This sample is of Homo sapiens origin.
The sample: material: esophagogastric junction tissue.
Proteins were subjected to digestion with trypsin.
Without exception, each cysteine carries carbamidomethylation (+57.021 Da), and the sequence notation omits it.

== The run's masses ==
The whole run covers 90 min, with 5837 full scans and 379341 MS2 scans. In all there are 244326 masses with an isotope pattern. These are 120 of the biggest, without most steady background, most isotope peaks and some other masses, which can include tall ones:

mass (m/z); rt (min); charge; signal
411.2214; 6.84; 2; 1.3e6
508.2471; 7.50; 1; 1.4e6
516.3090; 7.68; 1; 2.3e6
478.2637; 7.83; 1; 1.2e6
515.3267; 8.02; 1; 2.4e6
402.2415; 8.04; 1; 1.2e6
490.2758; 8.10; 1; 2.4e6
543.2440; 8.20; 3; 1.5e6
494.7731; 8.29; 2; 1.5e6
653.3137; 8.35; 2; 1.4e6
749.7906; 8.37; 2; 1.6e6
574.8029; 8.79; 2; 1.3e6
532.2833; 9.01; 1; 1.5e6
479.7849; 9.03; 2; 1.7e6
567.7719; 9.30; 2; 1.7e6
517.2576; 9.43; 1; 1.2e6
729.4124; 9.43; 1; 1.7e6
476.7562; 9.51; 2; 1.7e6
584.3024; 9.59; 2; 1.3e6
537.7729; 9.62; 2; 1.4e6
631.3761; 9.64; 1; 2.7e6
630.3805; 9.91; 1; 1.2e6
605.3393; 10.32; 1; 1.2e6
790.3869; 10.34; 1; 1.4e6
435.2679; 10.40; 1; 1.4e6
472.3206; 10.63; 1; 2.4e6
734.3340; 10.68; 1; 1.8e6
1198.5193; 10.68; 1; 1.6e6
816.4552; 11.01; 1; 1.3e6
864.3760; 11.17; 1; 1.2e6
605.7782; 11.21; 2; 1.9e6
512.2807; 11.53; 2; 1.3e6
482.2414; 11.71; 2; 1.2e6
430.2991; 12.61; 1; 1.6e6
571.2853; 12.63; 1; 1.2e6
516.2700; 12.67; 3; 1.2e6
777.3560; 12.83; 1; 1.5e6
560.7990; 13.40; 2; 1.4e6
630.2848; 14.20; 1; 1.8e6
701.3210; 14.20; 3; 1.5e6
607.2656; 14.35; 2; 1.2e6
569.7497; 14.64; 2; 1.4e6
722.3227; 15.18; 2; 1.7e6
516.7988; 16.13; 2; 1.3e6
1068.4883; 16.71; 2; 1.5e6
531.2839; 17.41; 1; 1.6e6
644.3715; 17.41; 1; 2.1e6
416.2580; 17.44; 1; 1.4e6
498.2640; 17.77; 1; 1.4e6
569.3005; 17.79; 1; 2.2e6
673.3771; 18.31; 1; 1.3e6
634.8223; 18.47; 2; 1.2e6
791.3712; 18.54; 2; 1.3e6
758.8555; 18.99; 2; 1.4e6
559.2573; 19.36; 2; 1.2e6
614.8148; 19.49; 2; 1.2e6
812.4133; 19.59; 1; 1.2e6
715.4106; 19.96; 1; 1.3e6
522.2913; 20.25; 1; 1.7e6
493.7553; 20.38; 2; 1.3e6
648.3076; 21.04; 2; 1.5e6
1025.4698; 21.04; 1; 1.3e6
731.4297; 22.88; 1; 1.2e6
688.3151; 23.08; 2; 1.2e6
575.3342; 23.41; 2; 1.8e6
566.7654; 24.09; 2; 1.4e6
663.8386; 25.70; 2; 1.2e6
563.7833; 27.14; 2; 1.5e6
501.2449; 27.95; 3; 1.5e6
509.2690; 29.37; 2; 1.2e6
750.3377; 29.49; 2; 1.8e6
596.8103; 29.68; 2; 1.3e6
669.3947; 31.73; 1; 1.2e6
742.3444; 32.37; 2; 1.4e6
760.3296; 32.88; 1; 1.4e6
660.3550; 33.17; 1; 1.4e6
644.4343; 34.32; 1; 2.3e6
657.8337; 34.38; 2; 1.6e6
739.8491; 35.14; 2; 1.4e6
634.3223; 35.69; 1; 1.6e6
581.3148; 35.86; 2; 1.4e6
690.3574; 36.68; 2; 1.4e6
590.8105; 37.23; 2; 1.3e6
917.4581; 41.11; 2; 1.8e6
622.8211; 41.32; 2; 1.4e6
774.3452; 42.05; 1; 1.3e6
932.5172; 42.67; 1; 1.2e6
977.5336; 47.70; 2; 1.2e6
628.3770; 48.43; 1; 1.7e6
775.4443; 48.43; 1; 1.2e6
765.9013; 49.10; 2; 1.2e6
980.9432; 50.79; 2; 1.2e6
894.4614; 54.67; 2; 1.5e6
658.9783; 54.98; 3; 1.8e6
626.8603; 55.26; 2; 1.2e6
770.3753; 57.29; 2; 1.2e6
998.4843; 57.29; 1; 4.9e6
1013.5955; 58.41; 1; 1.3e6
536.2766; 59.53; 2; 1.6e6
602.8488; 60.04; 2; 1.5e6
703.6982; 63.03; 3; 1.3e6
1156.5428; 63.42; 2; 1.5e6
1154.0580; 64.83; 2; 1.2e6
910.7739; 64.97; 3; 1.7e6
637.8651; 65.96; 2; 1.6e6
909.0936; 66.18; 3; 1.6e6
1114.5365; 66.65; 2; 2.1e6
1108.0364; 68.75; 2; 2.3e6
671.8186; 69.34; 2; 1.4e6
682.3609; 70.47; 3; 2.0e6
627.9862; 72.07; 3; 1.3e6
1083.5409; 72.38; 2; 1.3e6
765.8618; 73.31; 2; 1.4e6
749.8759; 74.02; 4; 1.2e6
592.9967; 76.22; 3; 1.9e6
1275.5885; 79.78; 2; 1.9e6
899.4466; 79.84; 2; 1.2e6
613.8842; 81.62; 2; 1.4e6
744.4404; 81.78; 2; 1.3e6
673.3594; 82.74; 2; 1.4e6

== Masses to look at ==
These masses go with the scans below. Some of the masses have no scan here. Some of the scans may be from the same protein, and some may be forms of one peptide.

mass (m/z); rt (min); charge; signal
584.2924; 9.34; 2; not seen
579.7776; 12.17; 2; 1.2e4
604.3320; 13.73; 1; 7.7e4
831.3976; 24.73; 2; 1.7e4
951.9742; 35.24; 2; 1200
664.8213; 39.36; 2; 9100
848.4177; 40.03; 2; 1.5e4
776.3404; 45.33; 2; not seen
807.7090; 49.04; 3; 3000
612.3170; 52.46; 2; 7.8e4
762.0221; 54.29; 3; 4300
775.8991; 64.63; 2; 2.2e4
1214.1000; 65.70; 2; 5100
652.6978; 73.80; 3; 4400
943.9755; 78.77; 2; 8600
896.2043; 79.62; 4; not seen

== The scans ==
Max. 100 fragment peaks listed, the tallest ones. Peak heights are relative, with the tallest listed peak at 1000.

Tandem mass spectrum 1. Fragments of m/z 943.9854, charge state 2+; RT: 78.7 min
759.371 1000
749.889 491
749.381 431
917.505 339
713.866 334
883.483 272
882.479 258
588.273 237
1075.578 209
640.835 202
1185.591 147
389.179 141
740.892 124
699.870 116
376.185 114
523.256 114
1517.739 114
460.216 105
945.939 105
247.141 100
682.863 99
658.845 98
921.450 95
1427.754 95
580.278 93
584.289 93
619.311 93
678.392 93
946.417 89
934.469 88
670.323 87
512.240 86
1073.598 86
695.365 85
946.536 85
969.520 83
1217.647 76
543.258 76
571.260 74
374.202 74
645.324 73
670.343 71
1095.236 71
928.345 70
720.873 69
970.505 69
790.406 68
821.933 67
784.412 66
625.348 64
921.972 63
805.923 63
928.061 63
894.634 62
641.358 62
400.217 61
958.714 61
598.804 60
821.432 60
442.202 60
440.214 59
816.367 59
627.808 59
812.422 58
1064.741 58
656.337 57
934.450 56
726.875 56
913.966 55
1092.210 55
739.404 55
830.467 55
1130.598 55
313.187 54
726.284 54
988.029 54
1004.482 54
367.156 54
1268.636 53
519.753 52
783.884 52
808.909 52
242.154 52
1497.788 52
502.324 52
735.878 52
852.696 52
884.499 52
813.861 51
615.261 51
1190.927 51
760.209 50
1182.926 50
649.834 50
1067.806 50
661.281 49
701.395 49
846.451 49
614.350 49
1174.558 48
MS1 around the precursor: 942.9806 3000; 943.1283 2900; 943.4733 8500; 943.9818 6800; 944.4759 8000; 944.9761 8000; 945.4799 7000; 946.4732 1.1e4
Best candidate: FVEFFGSGVSQLSIVDR, probability 0.90
Source protein: Iron-responsive element-binding protein 2 (IREB2, P48200)
Peaks accounted for: 830.47 y7; 917.51 y8; 1073.60 y10; 1217.65 y12; 682.86 y13++; 247.14 b2; 376.19 b3; 523.26 b4; 670.32 b5

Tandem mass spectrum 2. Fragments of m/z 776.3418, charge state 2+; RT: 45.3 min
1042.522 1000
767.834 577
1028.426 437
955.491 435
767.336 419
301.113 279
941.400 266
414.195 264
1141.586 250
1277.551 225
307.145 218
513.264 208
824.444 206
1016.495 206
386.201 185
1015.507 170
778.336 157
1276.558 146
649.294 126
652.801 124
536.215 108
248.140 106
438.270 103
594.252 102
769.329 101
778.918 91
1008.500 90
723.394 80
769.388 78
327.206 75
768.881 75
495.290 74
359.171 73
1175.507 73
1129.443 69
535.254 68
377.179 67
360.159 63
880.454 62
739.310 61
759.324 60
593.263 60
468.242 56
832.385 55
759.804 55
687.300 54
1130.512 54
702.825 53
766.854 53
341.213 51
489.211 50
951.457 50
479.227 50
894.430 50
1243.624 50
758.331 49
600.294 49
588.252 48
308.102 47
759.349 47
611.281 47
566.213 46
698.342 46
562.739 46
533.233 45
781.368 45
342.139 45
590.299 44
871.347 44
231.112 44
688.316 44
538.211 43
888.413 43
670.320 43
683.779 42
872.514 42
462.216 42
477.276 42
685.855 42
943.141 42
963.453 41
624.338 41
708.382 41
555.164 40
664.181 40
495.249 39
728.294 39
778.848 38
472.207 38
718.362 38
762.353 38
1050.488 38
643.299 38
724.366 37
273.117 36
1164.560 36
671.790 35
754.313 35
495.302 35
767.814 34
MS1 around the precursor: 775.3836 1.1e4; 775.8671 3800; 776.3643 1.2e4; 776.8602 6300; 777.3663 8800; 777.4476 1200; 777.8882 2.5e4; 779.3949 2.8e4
Best candidate: QFTFSYENEVCK, probability 0.99
Source protein: Pleckstrin homology domain-containing family S member 1 (PLEKHS1, Q5SXH7)
Peaks accounted for: 307.15 y2; 535.25 y4; 649.29 y5; 778.34 y6; 941.40 y7; 1028.43 y8; 1175.51 y9; 588.25 y9++; 1276.56 y10; 377.18 b3; 611.28 b5; 359.17 b3-H2O; 360.16 b3-NH3; 593.26 b5-H2O; 594.25 b5-NH3; 1129.44 b9-NH3; 248.14 a2; 767.34 parent-H2O++; 767.83 parent-NH3++; 1277.55 y10 isotope

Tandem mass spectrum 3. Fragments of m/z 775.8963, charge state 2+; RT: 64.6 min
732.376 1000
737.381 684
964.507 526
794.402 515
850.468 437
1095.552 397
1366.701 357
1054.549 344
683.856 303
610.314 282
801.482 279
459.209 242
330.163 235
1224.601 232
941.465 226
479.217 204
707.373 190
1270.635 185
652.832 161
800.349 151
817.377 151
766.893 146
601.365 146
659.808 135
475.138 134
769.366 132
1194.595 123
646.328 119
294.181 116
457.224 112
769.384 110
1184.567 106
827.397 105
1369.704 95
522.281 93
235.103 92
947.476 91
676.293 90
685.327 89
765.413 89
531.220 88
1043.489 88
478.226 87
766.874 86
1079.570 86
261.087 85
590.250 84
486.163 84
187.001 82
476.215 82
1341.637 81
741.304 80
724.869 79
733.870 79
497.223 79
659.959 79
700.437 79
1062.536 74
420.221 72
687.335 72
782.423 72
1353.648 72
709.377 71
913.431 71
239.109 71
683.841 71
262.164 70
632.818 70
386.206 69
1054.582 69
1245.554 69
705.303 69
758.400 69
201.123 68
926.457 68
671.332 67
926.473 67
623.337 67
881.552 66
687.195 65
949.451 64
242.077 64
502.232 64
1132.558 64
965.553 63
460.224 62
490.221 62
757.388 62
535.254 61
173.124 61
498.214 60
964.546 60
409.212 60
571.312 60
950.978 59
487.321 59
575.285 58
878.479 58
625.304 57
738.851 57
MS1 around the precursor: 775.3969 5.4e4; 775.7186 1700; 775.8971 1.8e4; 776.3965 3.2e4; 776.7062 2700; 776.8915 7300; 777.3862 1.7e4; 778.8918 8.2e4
Best candidate: SPPSQLFSSVTSWK, probability 0.99
Source protein: Pleckstrin homology domain-containing family S member 1 (PLEKHS1, Q5SXH7)
Peaks accounted for: 420.22 y3; 707.37 y6; 794.40 y7; 941.47 y8; 1054.55 y9; 1366.70 y12; 683.86 y12++; 732.38 y13++; 610.31 b6; 757.39 b7; 479.22 b5-H2O; 827.40 b8-NH3; 913.43 b9-H2O; 766.89 parent-H2O++

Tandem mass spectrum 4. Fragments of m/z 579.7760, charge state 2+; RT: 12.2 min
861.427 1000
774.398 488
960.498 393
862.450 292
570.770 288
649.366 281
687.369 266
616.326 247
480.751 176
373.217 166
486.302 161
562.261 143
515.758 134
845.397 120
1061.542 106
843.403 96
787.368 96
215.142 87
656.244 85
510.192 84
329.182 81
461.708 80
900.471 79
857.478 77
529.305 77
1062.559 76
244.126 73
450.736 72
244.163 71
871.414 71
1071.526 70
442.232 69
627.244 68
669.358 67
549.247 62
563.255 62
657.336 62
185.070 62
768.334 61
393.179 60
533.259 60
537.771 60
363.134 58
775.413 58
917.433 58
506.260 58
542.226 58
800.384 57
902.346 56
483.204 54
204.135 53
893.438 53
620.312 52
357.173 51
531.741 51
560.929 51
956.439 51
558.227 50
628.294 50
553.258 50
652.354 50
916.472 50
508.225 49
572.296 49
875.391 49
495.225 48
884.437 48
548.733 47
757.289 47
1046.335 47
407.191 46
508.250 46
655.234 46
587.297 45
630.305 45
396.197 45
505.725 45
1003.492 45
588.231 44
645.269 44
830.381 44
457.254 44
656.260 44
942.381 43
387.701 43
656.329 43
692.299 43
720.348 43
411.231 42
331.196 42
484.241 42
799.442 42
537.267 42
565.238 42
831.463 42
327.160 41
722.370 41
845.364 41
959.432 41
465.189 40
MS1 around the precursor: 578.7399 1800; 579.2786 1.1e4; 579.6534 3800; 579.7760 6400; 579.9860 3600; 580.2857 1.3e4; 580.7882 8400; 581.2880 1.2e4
Best candidate: EENHYLTPR, probability 0.95
Source protein: Pleckstrin homology domain-containing family S member 1 (PLEKHS1, Q5SXH7)
Peaks accounted for: 373.22 y3; 486.30 y4; 649.37 y5; 900.47 y7; 450.74 y7++; 510.19 b4; 768.33 b6-H2O; 570.77 parent-H2O++

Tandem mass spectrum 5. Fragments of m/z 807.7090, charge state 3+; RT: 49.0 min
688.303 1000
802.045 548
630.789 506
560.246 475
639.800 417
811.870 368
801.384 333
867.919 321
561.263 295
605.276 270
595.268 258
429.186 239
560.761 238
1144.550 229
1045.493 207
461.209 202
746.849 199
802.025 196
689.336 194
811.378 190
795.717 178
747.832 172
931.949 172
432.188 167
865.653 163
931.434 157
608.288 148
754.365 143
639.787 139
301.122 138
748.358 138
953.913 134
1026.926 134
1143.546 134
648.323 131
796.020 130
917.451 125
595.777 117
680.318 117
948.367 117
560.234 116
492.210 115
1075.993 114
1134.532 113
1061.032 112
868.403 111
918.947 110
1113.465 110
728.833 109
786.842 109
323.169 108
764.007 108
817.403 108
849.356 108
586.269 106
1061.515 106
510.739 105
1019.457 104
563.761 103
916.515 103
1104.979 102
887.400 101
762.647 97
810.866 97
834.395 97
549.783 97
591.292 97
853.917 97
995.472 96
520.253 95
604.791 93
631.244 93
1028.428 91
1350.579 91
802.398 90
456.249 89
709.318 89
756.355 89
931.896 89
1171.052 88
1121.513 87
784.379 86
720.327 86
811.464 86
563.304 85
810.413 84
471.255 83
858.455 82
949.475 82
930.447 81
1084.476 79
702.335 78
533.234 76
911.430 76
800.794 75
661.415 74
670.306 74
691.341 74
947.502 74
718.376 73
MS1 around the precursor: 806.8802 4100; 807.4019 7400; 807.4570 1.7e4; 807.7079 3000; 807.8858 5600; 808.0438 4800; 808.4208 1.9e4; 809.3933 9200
Best candidate: YHQPGHEAVTSAVDQLQQEFH, probability 0.99
Source protein: CD151 antigen (CD151, P48509)
Peaks accounted for: 432.19 y3; 560.25 y4; 688.30 y5; 801.38 y6; 1143.55 y9; 429.19 b3; 720.33 b6; 849.36 b7; 1019.46 b9; 560.76 b10++; 639.80 b12++; 689.34 b13++; 746.85 b14++; 810.87 b15++; 931.43 b17++; 995.47 b18++; 670.31 y5-H2O; 911.43 y7-H2O; 563.76 y9-NH3++; 595.27 b11-H2O++; 630.79 b12-H2O++; 680.32 b13-H2O++; 802.05 parent-NH3+++; 533.23 int. QQEF; 561.26 b10++ isotope

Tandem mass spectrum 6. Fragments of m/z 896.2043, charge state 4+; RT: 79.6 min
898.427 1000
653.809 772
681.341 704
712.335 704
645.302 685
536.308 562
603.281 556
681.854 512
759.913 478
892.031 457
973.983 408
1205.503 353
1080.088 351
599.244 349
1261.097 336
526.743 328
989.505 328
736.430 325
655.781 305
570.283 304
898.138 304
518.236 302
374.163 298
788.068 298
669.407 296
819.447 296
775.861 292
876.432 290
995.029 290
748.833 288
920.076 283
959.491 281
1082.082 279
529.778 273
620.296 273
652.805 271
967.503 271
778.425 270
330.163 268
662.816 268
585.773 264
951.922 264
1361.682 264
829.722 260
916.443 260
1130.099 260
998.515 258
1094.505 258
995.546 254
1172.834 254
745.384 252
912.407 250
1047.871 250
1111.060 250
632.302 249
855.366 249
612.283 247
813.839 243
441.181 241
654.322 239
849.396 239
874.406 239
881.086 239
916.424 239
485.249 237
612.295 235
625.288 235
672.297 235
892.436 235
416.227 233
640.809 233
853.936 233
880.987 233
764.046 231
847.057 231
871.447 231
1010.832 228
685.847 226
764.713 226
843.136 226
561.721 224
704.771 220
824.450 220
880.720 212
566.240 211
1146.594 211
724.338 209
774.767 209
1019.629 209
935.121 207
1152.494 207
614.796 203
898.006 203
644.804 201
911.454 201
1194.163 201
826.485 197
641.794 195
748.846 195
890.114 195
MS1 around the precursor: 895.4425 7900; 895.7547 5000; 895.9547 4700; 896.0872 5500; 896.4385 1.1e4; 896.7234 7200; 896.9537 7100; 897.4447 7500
Best candidate: LGCIFCHGDHLLAVNDLKPQSLEEVSLFLTR, probability 0.60
Source protein: Pleckstrin homology domain-containing family S member 1 (PLEKHS1, Q5SXH7), if the peptide is right
Peaks accounted for: 536.31 y4; 736.43 y6; 759.91 y13++; 995.03 y17++; 1080.09 y19++; 599.24 b10++; 655.78 b11++; 712.34 b12++; 916.44 b24+++

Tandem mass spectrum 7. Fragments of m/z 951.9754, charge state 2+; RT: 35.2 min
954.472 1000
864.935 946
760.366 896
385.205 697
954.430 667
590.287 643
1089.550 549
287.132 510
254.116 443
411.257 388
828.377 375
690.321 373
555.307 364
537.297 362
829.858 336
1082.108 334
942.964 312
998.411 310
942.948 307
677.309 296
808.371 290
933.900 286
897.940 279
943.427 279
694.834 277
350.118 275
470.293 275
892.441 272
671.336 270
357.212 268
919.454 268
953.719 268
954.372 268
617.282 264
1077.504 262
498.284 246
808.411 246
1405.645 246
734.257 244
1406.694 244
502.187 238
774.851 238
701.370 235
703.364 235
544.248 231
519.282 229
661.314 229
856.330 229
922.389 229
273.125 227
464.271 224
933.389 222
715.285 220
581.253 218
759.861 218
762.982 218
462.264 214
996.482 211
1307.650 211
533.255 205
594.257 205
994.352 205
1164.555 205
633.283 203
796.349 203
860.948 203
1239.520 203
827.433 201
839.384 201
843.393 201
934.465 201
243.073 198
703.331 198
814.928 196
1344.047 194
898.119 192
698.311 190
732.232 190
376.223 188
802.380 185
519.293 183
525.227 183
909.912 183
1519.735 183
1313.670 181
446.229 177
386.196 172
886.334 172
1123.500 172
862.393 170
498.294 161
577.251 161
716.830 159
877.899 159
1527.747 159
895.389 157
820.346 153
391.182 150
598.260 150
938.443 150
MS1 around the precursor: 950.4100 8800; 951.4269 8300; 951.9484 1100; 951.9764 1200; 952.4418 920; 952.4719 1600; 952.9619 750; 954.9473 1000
Best candidate: SSPLLGPSSTSEAVGSSSPR, probability 0.75
Source protein: Pleckstrin homology domain-containing family S member 1 (PLEKHS1, Q5SXH7), if the peptide is right
Peaks accounted for: 446.23 y4; 533.26 y5; 590.29 y6; 1077.50 y11; 1164.56 y12; 1405.65 y15; 703.33 y15++; 759.86 y16++; 864.94 y18++; 385.21 b4; 498.29 b5; 555.31 b6; 1313.67 b14; 671.34 y7-H2O; 617.28 y13-H2O++; 254.12 b3-H2O; 537.30 b6-H2O; 808.41 b9-H2O; 996.48 b11-H2O; 357.21 a4; 470.29 a5; 942.96 parent-H2O++; 411.26 int. SPLL

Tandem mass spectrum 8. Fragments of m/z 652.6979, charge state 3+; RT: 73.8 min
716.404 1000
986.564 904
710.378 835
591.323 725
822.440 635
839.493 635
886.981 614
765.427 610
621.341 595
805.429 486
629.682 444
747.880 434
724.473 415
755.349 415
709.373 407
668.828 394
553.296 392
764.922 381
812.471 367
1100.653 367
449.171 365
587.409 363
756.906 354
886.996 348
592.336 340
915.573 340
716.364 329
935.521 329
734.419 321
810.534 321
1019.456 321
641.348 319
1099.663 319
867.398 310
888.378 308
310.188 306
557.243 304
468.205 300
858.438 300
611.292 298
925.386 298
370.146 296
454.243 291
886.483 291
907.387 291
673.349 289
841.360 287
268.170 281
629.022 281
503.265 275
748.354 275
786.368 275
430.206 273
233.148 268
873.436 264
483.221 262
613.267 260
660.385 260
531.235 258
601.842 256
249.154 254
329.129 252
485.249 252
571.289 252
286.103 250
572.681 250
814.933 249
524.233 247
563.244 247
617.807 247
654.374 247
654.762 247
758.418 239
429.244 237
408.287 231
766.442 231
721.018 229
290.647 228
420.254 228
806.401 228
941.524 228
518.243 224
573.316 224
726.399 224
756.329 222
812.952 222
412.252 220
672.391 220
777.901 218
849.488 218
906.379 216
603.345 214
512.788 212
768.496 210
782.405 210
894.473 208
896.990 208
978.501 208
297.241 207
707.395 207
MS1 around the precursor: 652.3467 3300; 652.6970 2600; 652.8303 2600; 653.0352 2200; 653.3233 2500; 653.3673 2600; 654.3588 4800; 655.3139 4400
Best candidate: ALKDPNAFLFDHLLTLK, probability 0.99
Source protein: Eukaryotic translation initiation factor 3 subunit M (EIF3M, Q7L2H7)
Peaks accounted for: 587.41 y5; 724.47 y6; 839.49 y7; 420.25 y7++; 986.56 y8; 1099.66 y9; 716.40 y12++; 764.92 y13++; 822.44 y14++; 886.48 y15++; 591.32 y15+++; 629.02 y16+++; 710.38 b7; 707.40 y12-H2O++; 621.34 b6-H2O; 896.99 b16-NH3++; 430.21 int. PNAF; 765.43 y13++ isotope; 886.98 y15++ isotope

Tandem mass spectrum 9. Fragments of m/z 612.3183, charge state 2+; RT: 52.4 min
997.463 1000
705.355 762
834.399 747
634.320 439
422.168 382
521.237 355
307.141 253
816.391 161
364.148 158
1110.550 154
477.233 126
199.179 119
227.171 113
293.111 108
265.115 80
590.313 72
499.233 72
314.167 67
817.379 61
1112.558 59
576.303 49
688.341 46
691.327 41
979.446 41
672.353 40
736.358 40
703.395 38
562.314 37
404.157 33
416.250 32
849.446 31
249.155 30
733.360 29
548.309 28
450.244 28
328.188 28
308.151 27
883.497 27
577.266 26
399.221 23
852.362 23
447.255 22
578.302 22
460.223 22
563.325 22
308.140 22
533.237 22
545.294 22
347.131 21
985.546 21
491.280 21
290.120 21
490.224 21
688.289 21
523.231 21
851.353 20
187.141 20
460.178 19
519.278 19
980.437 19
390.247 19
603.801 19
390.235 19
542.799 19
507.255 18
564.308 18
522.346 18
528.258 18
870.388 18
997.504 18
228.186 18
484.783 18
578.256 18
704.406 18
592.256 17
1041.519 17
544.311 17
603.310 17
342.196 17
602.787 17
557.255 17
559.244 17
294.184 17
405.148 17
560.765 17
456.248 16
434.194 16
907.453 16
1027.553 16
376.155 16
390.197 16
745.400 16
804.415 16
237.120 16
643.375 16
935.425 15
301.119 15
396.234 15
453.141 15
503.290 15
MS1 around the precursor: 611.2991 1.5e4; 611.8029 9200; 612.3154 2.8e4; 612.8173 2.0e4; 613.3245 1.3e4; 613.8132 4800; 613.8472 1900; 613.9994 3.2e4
Best candidate: LLYEALVDCK, probability 0.99
Source protein: Eukaryotic translation initiation factor 3 subunit M (EIF3M, Q7L2H7)
Peaks accounted for: 307.14 y2; 422.17 y3; 521.24 y4; 634.32 y5; 705.36 y6; 834.40 y7; 997.46 y8; 499.23 y8++; 1110.55 y9; 227.17 b2; 390.24 b3; 519.28 b4; 590.31 b5; 703.40 b6; 290.12 y2-NH3; 404.16 y3-H2O; 405.15 y3-NH3; 816.39 y7-H2O; 817.38 y7-NH3; 979.45 y8-H2O; 980.44 y8-NH3; 490.22 y8-H2O++; 199.18 a2; 491.28 a4; 603.31 parent-H2O++; 603.80 parent-NH3++; 265.12 int. YE-CO; 293.11 int. YE; 314.17 int. EAL; 364.15 int. YEA; 399.22 int. ALVD; 477.23 int. LYEA

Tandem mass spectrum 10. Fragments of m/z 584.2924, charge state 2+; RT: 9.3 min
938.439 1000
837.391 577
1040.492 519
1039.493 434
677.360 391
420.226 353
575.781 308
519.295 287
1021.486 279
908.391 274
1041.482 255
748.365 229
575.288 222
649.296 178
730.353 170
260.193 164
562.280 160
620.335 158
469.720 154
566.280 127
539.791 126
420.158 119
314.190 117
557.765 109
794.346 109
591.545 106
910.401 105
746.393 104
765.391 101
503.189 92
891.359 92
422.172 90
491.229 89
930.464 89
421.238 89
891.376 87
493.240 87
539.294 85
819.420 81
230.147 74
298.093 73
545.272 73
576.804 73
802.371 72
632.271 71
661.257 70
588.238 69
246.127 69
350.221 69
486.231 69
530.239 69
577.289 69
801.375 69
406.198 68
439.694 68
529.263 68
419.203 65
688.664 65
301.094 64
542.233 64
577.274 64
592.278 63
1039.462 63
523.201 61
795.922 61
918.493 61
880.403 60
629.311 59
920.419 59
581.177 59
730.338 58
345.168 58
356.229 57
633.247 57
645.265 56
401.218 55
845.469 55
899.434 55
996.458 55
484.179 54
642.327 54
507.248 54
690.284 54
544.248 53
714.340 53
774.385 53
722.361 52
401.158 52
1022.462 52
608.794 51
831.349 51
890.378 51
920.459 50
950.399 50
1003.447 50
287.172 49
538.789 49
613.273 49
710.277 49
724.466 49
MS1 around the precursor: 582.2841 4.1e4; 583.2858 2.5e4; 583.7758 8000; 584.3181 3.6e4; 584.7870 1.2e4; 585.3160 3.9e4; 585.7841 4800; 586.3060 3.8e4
Best candidate: KTTCGTVCLK, probability 0.99
Source protein: CD151 antigen (CD151, P48509)
Peaks accounted for: 260.19 y2; 420.23 y3; 519.30 y4; 620.34 y5; 677.36 y6; 837.39 y7; 419.20 y7++; 938.44 y8; 469.72 y8++; 1039.49 y9; 230.15 b2; 491.23 b4; 649.30 b6; 748.37 b7; 908.39 b8; 1021.49 b9; 920.42 y8-H2O; 1022.46 y9-NH3; 530.24 b5-H2O; 632.27 b6-NH3; 730.35 b7-H2O; 890.38 b8-H2O; 891.38 b8-NH3; 880.40 a8; 575.29 parent-H2O++; 575.78 parent-NH3++; 1040.49 y9 isotope

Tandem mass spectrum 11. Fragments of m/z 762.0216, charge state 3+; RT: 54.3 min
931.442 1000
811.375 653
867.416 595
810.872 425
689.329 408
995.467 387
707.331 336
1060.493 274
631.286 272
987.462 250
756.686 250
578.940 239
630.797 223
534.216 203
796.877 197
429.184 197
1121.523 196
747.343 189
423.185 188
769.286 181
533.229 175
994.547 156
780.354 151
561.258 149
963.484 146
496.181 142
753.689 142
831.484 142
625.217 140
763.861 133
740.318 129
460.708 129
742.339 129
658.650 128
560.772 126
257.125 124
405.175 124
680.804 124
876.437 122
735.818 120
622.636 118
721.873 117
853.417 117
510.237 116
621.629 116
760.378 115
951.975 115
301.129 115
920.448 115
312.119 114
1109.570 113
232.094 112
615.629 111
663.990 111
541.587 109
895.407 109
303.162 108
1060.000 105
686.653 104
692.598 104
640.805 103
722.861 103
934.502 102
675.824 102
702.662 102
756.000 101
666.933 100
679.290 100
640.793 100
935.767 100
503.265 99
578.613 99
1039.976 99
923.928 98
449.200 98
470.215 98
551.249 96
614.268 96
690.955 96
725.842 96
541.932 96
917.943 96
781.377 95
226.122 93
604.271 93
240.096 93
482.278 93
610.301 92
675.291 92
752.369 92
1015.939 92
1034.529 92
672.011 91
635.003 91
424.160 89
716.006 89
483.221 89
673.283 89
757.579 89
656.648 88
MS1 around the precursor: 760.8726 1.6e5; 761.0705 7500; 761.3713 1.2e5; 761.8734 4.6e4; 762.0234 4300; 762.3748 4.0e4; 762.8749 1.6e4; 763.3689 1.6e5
Relative to scan 5, this peptide measures about 137.06 Da lighter. Shared peaks include that scan's b3, b10++, b13++, b15++, b17++ and b18++. Moved by the same mass: scan 5's y4 to 423.19 (y3 here), y5 to 551.25 (y4 here).
Best candidate: YHQPGHEAVTSAVDQLQQEF, probability 0.99
Source protein: CD151 antigen (CD151, P48509)
Peaks accounted for: 423.19 y3; 551.25 y4; 301.13 b2; 429.18 b3; 460.71 b8++; 510.24 b9++; 560.77 b10++; 604.27 b11++; 689.33 b13++; 810.87 b15++; 867.42 b16++; 931.44 b17++; 995.47 b18++; 1060.00 b19++; 405.18 y3-H2O; 533.23 y4-H2O; 534.22 y4-NH3; 1060.49 y9-NH3; 630.80 b12-H2O++; 631.29 b12-NH3++; 811.38 b15++ isotope

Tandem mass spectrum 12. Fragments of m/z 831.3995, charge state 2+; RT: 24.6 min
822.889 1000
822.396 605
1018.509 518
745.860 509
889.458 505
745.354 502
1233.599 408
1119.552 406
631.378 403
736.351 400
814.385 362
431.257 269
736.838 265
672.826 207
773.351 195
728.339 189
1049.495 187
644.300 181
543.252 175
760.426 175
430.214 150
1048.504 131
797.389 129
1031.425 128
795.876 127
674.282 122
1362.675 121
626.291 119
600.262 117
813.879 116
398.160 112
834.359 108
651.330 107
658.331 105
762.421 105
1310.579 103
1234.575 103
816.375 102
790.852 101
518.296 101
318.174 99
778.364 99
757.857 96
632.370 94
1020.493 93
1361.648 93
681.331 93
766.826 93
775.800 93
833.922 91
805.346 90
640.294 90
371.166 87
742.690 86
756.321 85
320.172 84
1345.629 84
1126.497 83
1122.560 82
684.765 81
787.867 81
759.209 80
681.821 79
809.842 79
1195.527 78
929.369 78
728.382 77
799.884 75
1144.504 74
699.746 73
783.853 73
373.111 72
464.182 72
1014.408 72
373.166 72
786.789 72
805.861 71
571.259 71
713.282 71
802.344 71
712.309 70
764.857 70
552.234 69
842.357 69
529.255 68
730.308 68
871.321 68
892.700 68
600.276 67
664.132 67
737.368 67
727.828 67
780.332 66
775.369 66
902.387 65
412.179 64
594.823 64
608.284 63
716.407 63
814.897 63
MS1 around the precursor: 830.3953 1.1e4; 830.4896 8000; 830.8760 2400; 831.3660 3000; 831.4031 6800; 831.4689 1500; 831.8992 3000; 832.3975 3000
Best candidate: ATQQNTEEELSLGNK, probability 0.99
Source protein: Pleckstrin homology domain-containing family S member 1 (PLEKHS1, Q5SXH7)
Peaks accounted for: 318.17 y3; 431.26 y4; 518.30 y5; 631.38 y6; 760.43 y7; 889.46 y8; 1018.51 y9; 1119.55 y10; 1233.60 y11; 1361.65 y12; 681.33 y12++; 745.35 y13++; 795.88 y14++; 543.25 b5; 644.30 b6; 773.35 b7; 902.39 b8; 1031.43 b9; 1144.50 b10; 608.28 y11-H2O++; 672.83 y12-NH3++; 736.35 y13-H2O++; 736.84 y13-NH3++; 412.18 b4-NH3; 626.29 b6-H2O; 756.32 b7-NH3; 1014.41 b9-NH3; 1126.50 b10-H2O; 822.40 parent-H2O++; 822.89 parent-NH3++; 371.17 int. QQN; 745.86 y13++ isotope

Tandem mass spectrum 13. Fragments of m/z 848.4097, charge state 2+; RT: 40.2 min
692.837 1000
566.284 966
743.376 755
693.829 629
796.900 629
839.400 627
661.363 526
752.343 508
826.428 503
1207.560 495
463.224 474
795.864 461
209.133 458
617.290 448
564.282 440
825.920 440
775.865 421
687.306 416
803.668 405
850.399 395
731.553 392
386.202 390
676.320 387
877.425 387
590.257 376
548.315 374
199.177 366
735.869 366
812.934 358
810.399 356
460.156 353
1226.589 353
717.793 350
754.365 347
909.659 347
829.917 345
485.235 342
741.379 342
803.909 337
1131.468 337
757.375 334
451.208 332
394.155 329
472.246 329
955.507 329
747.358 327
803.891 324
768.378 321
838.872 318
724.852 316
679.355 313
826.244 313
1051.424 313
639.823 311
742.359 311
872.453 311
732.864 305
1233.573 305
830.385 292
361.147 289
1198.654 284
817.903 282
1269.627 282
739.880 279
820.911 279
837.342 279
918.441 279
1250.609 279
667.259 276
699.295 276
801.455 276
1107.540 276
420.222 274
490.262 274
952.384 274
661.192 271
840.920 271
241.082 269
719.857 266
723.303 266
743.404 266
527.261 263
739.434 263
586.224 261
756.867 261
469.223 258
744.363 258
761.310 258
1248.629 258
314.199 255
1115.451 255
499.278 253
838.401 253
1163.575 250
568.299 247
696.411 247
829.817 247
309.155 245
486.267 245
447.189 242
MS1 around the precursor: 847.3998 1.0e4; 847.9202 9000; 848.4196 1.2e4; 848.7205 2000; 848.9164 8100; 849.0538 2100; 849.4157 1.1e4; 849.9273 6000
Best candidate: (pyro)-QTHLQDLSEATQDVK, probability 0.85
Source protein: Pleckstrin homology domain-containing family S member 1 (PLEKHS1, Q5SXH7)
Peaks accounted for: 661.36 y6; 877.43 y8; 1233.57 y11; 617.29 y11++; 742.36 y13++; 463.22 b4; 1207.56 b11; 472.25 y4-NH3; 839.40 parent-H2O++

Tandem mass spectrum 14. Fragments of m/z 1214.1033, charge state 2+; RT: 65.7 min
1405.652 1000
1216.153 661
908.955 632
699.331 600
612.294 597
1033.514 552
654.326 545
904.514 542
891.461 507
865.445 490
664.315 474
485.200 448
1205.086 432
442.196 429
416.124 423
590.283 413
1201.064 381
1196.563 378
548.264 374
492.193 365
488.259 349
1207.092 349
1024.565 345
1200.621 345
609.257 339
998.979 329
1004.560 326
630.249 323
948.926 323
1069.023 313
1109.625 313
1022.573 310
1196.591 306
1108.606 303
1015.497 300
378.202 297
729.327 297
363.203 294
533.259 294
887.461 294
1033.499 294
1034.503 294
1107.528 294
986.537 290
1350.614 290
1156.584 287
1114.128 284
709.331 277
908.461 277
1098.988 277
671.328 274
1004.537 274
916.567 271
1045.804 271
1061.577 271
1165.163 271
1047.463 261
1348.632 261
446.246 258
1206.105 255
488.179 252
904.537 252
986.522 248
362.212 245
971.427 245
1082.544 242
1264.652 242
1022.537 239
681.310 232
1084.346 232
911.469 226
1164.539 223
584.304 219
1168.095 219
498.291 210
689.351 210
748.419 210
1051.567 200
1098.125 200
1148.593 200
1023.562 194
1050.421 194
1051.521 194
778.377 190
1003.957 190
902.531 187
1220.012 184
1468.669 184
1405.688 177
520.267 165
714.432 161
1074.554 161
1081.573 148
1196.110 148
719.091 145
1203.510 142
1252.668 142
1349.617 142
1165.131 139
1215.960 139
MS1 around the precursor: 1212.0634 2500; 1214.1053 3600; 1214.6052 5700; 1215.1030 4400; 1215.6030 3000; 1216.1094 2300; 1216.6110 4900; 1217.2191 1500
Best candidate: TLFYSSPLLGPSSTSEAVGSSSPR, probability 0.90
Source protein: Pleckstrin homology domain-containing family S member 1 (PLEKHS1, Q5SXH7)
Peaks accounted for: 533.26 y5; 590.28 y6; 689.35 y7; 1164.54 y12; 1348.63 y14; 1405.65 y15; 908.46 y19++; 1033.50 y21++; 362.21 b3; 612.29 b5; 699.33 b6; 1022.57 b9; 681.31 b6-H2O; 778.38 b7-H2O; 891.46 b8-H2O; 1004.54 b9-H2O; 1061.58 b10-H2O; 584.30 a5; 1205.09 parent-H2O++; 485.20 int. FYSS

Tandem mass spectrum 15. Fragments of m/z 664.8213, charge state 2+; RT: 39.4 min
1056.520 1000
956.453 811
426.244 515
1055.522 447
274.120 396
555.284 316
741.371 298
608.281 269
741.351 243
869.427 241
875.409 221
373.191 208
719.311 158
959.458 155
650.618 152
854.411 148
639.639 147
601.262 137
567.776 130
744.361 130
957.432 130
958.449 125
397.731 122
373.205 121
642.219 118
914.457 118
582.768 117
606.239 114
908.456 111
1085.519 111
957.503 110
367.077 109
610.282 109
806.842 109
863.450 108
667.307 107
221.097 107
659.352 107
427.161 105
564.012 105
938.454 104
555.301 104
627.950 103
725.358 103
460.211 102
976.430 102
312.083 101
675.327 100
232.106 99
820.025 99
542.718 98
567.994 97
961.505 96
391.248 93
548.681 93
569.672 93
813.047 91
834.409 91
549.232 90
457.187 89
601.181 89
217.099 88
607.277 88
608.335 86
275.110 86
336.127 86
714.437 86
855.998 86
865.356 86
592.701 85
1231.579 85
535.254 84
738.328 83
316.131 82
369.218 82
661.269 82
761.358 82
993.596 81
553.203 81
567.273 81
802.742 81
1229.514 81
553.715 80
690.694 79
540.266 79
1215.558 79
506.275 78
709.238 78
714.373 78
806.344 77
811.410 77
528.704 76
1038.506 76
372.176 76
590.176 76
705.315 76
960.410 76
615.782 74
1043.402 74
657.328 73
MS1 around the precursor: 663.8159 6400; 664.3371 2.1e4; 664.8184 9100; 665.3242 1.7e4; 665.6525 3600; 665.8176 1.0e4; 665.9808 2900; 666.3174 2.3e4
Best candidate: ICVSQWEGPPR, probability 0.99
Source protein: Pleckstrin homology domain-containing family S member 1 (PLEKHS1, Q5SXH7)
Peaks accounted for: 369.22 y3; 426.24 y4; 555.28 y5; 741.37 y6; 869.43 y7; 956.45 y8; 1055.52 y9; 1215.56 y10; 608.28 y10++; 274.12 b2; 373.19 b3; 960.41 b8; 938.45 y8-H2O; 1038.51 y9-NH3

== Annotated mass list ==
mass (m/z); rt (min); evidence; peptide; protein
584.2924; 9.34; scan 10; KTTCGTVCLK; CD151
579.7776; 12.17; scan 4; EENHYLTPR; PLEKHS1
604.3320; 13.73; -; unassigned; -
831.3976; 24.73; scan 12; ATQQNTEEELSLGNK; PLEKHS1
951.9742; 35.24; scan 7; SSPLLGPSSTSEAVGSSSPR (uncertain); PLEKHS1, if the peptide is right
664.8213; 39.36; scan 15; ICVSQWEGPPR; PLEKHS1
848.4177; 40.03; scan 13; (pyro)-QTHLQDLSEATQDVK; PLEKHS1
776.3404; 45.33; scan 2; QFTFSYENEVCK; PLEKHS1
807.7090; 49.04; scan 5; YHQPGHEAVTSAVDQLQQEFH; CD151
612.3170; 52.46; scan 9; LLYEALVDCK; EIF3M
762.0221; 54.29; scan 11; YHQPGHEAVTSAVDQLQQEF; CD151
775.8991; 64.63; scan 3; SPPSQLFSSVTSWK; PLEKHS1
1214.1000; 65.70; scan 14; TLFYSSPLLGPSSTSEAVGSSSPR; PLEKHS1
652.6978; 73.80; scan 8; ALKDPNAFLFDHLLTLK; EIF3M
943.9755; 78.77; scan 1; FVEFFGSGVSQLSIVDR; IREB2
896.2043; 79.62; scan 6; LGCIFCHGDHLLAVNDLKPQSLEEVSLFLTR (uncertain); PLEKHS1, if the peptide is right

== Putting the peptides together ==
- Scans 2, 3, 4, 12, 13, 14 and 15: 7 peptides of Pleckstrin homology domain-containing family S member 1 (PLEKHS1, Q5SXH7). These scans cover residues 6-17, 24-37, 133-147, 149-172, 190-213 and 343-353 of its 465 residues. Scans 6 and 7 may belong here too.
- Scans 5, 10 and 11: 3 peptides of CD151 antigen (CD151, P48509). These scans cover residues 8-17 and 134-154 of its 253 residues.
- Scans 8 and 9: 2 peptides of Eukaryotic translation initiation factor 3 subunit M (EIF3M, Q7L2H7). These scans cover residues 167-176 and 211-227 of its 374 residues.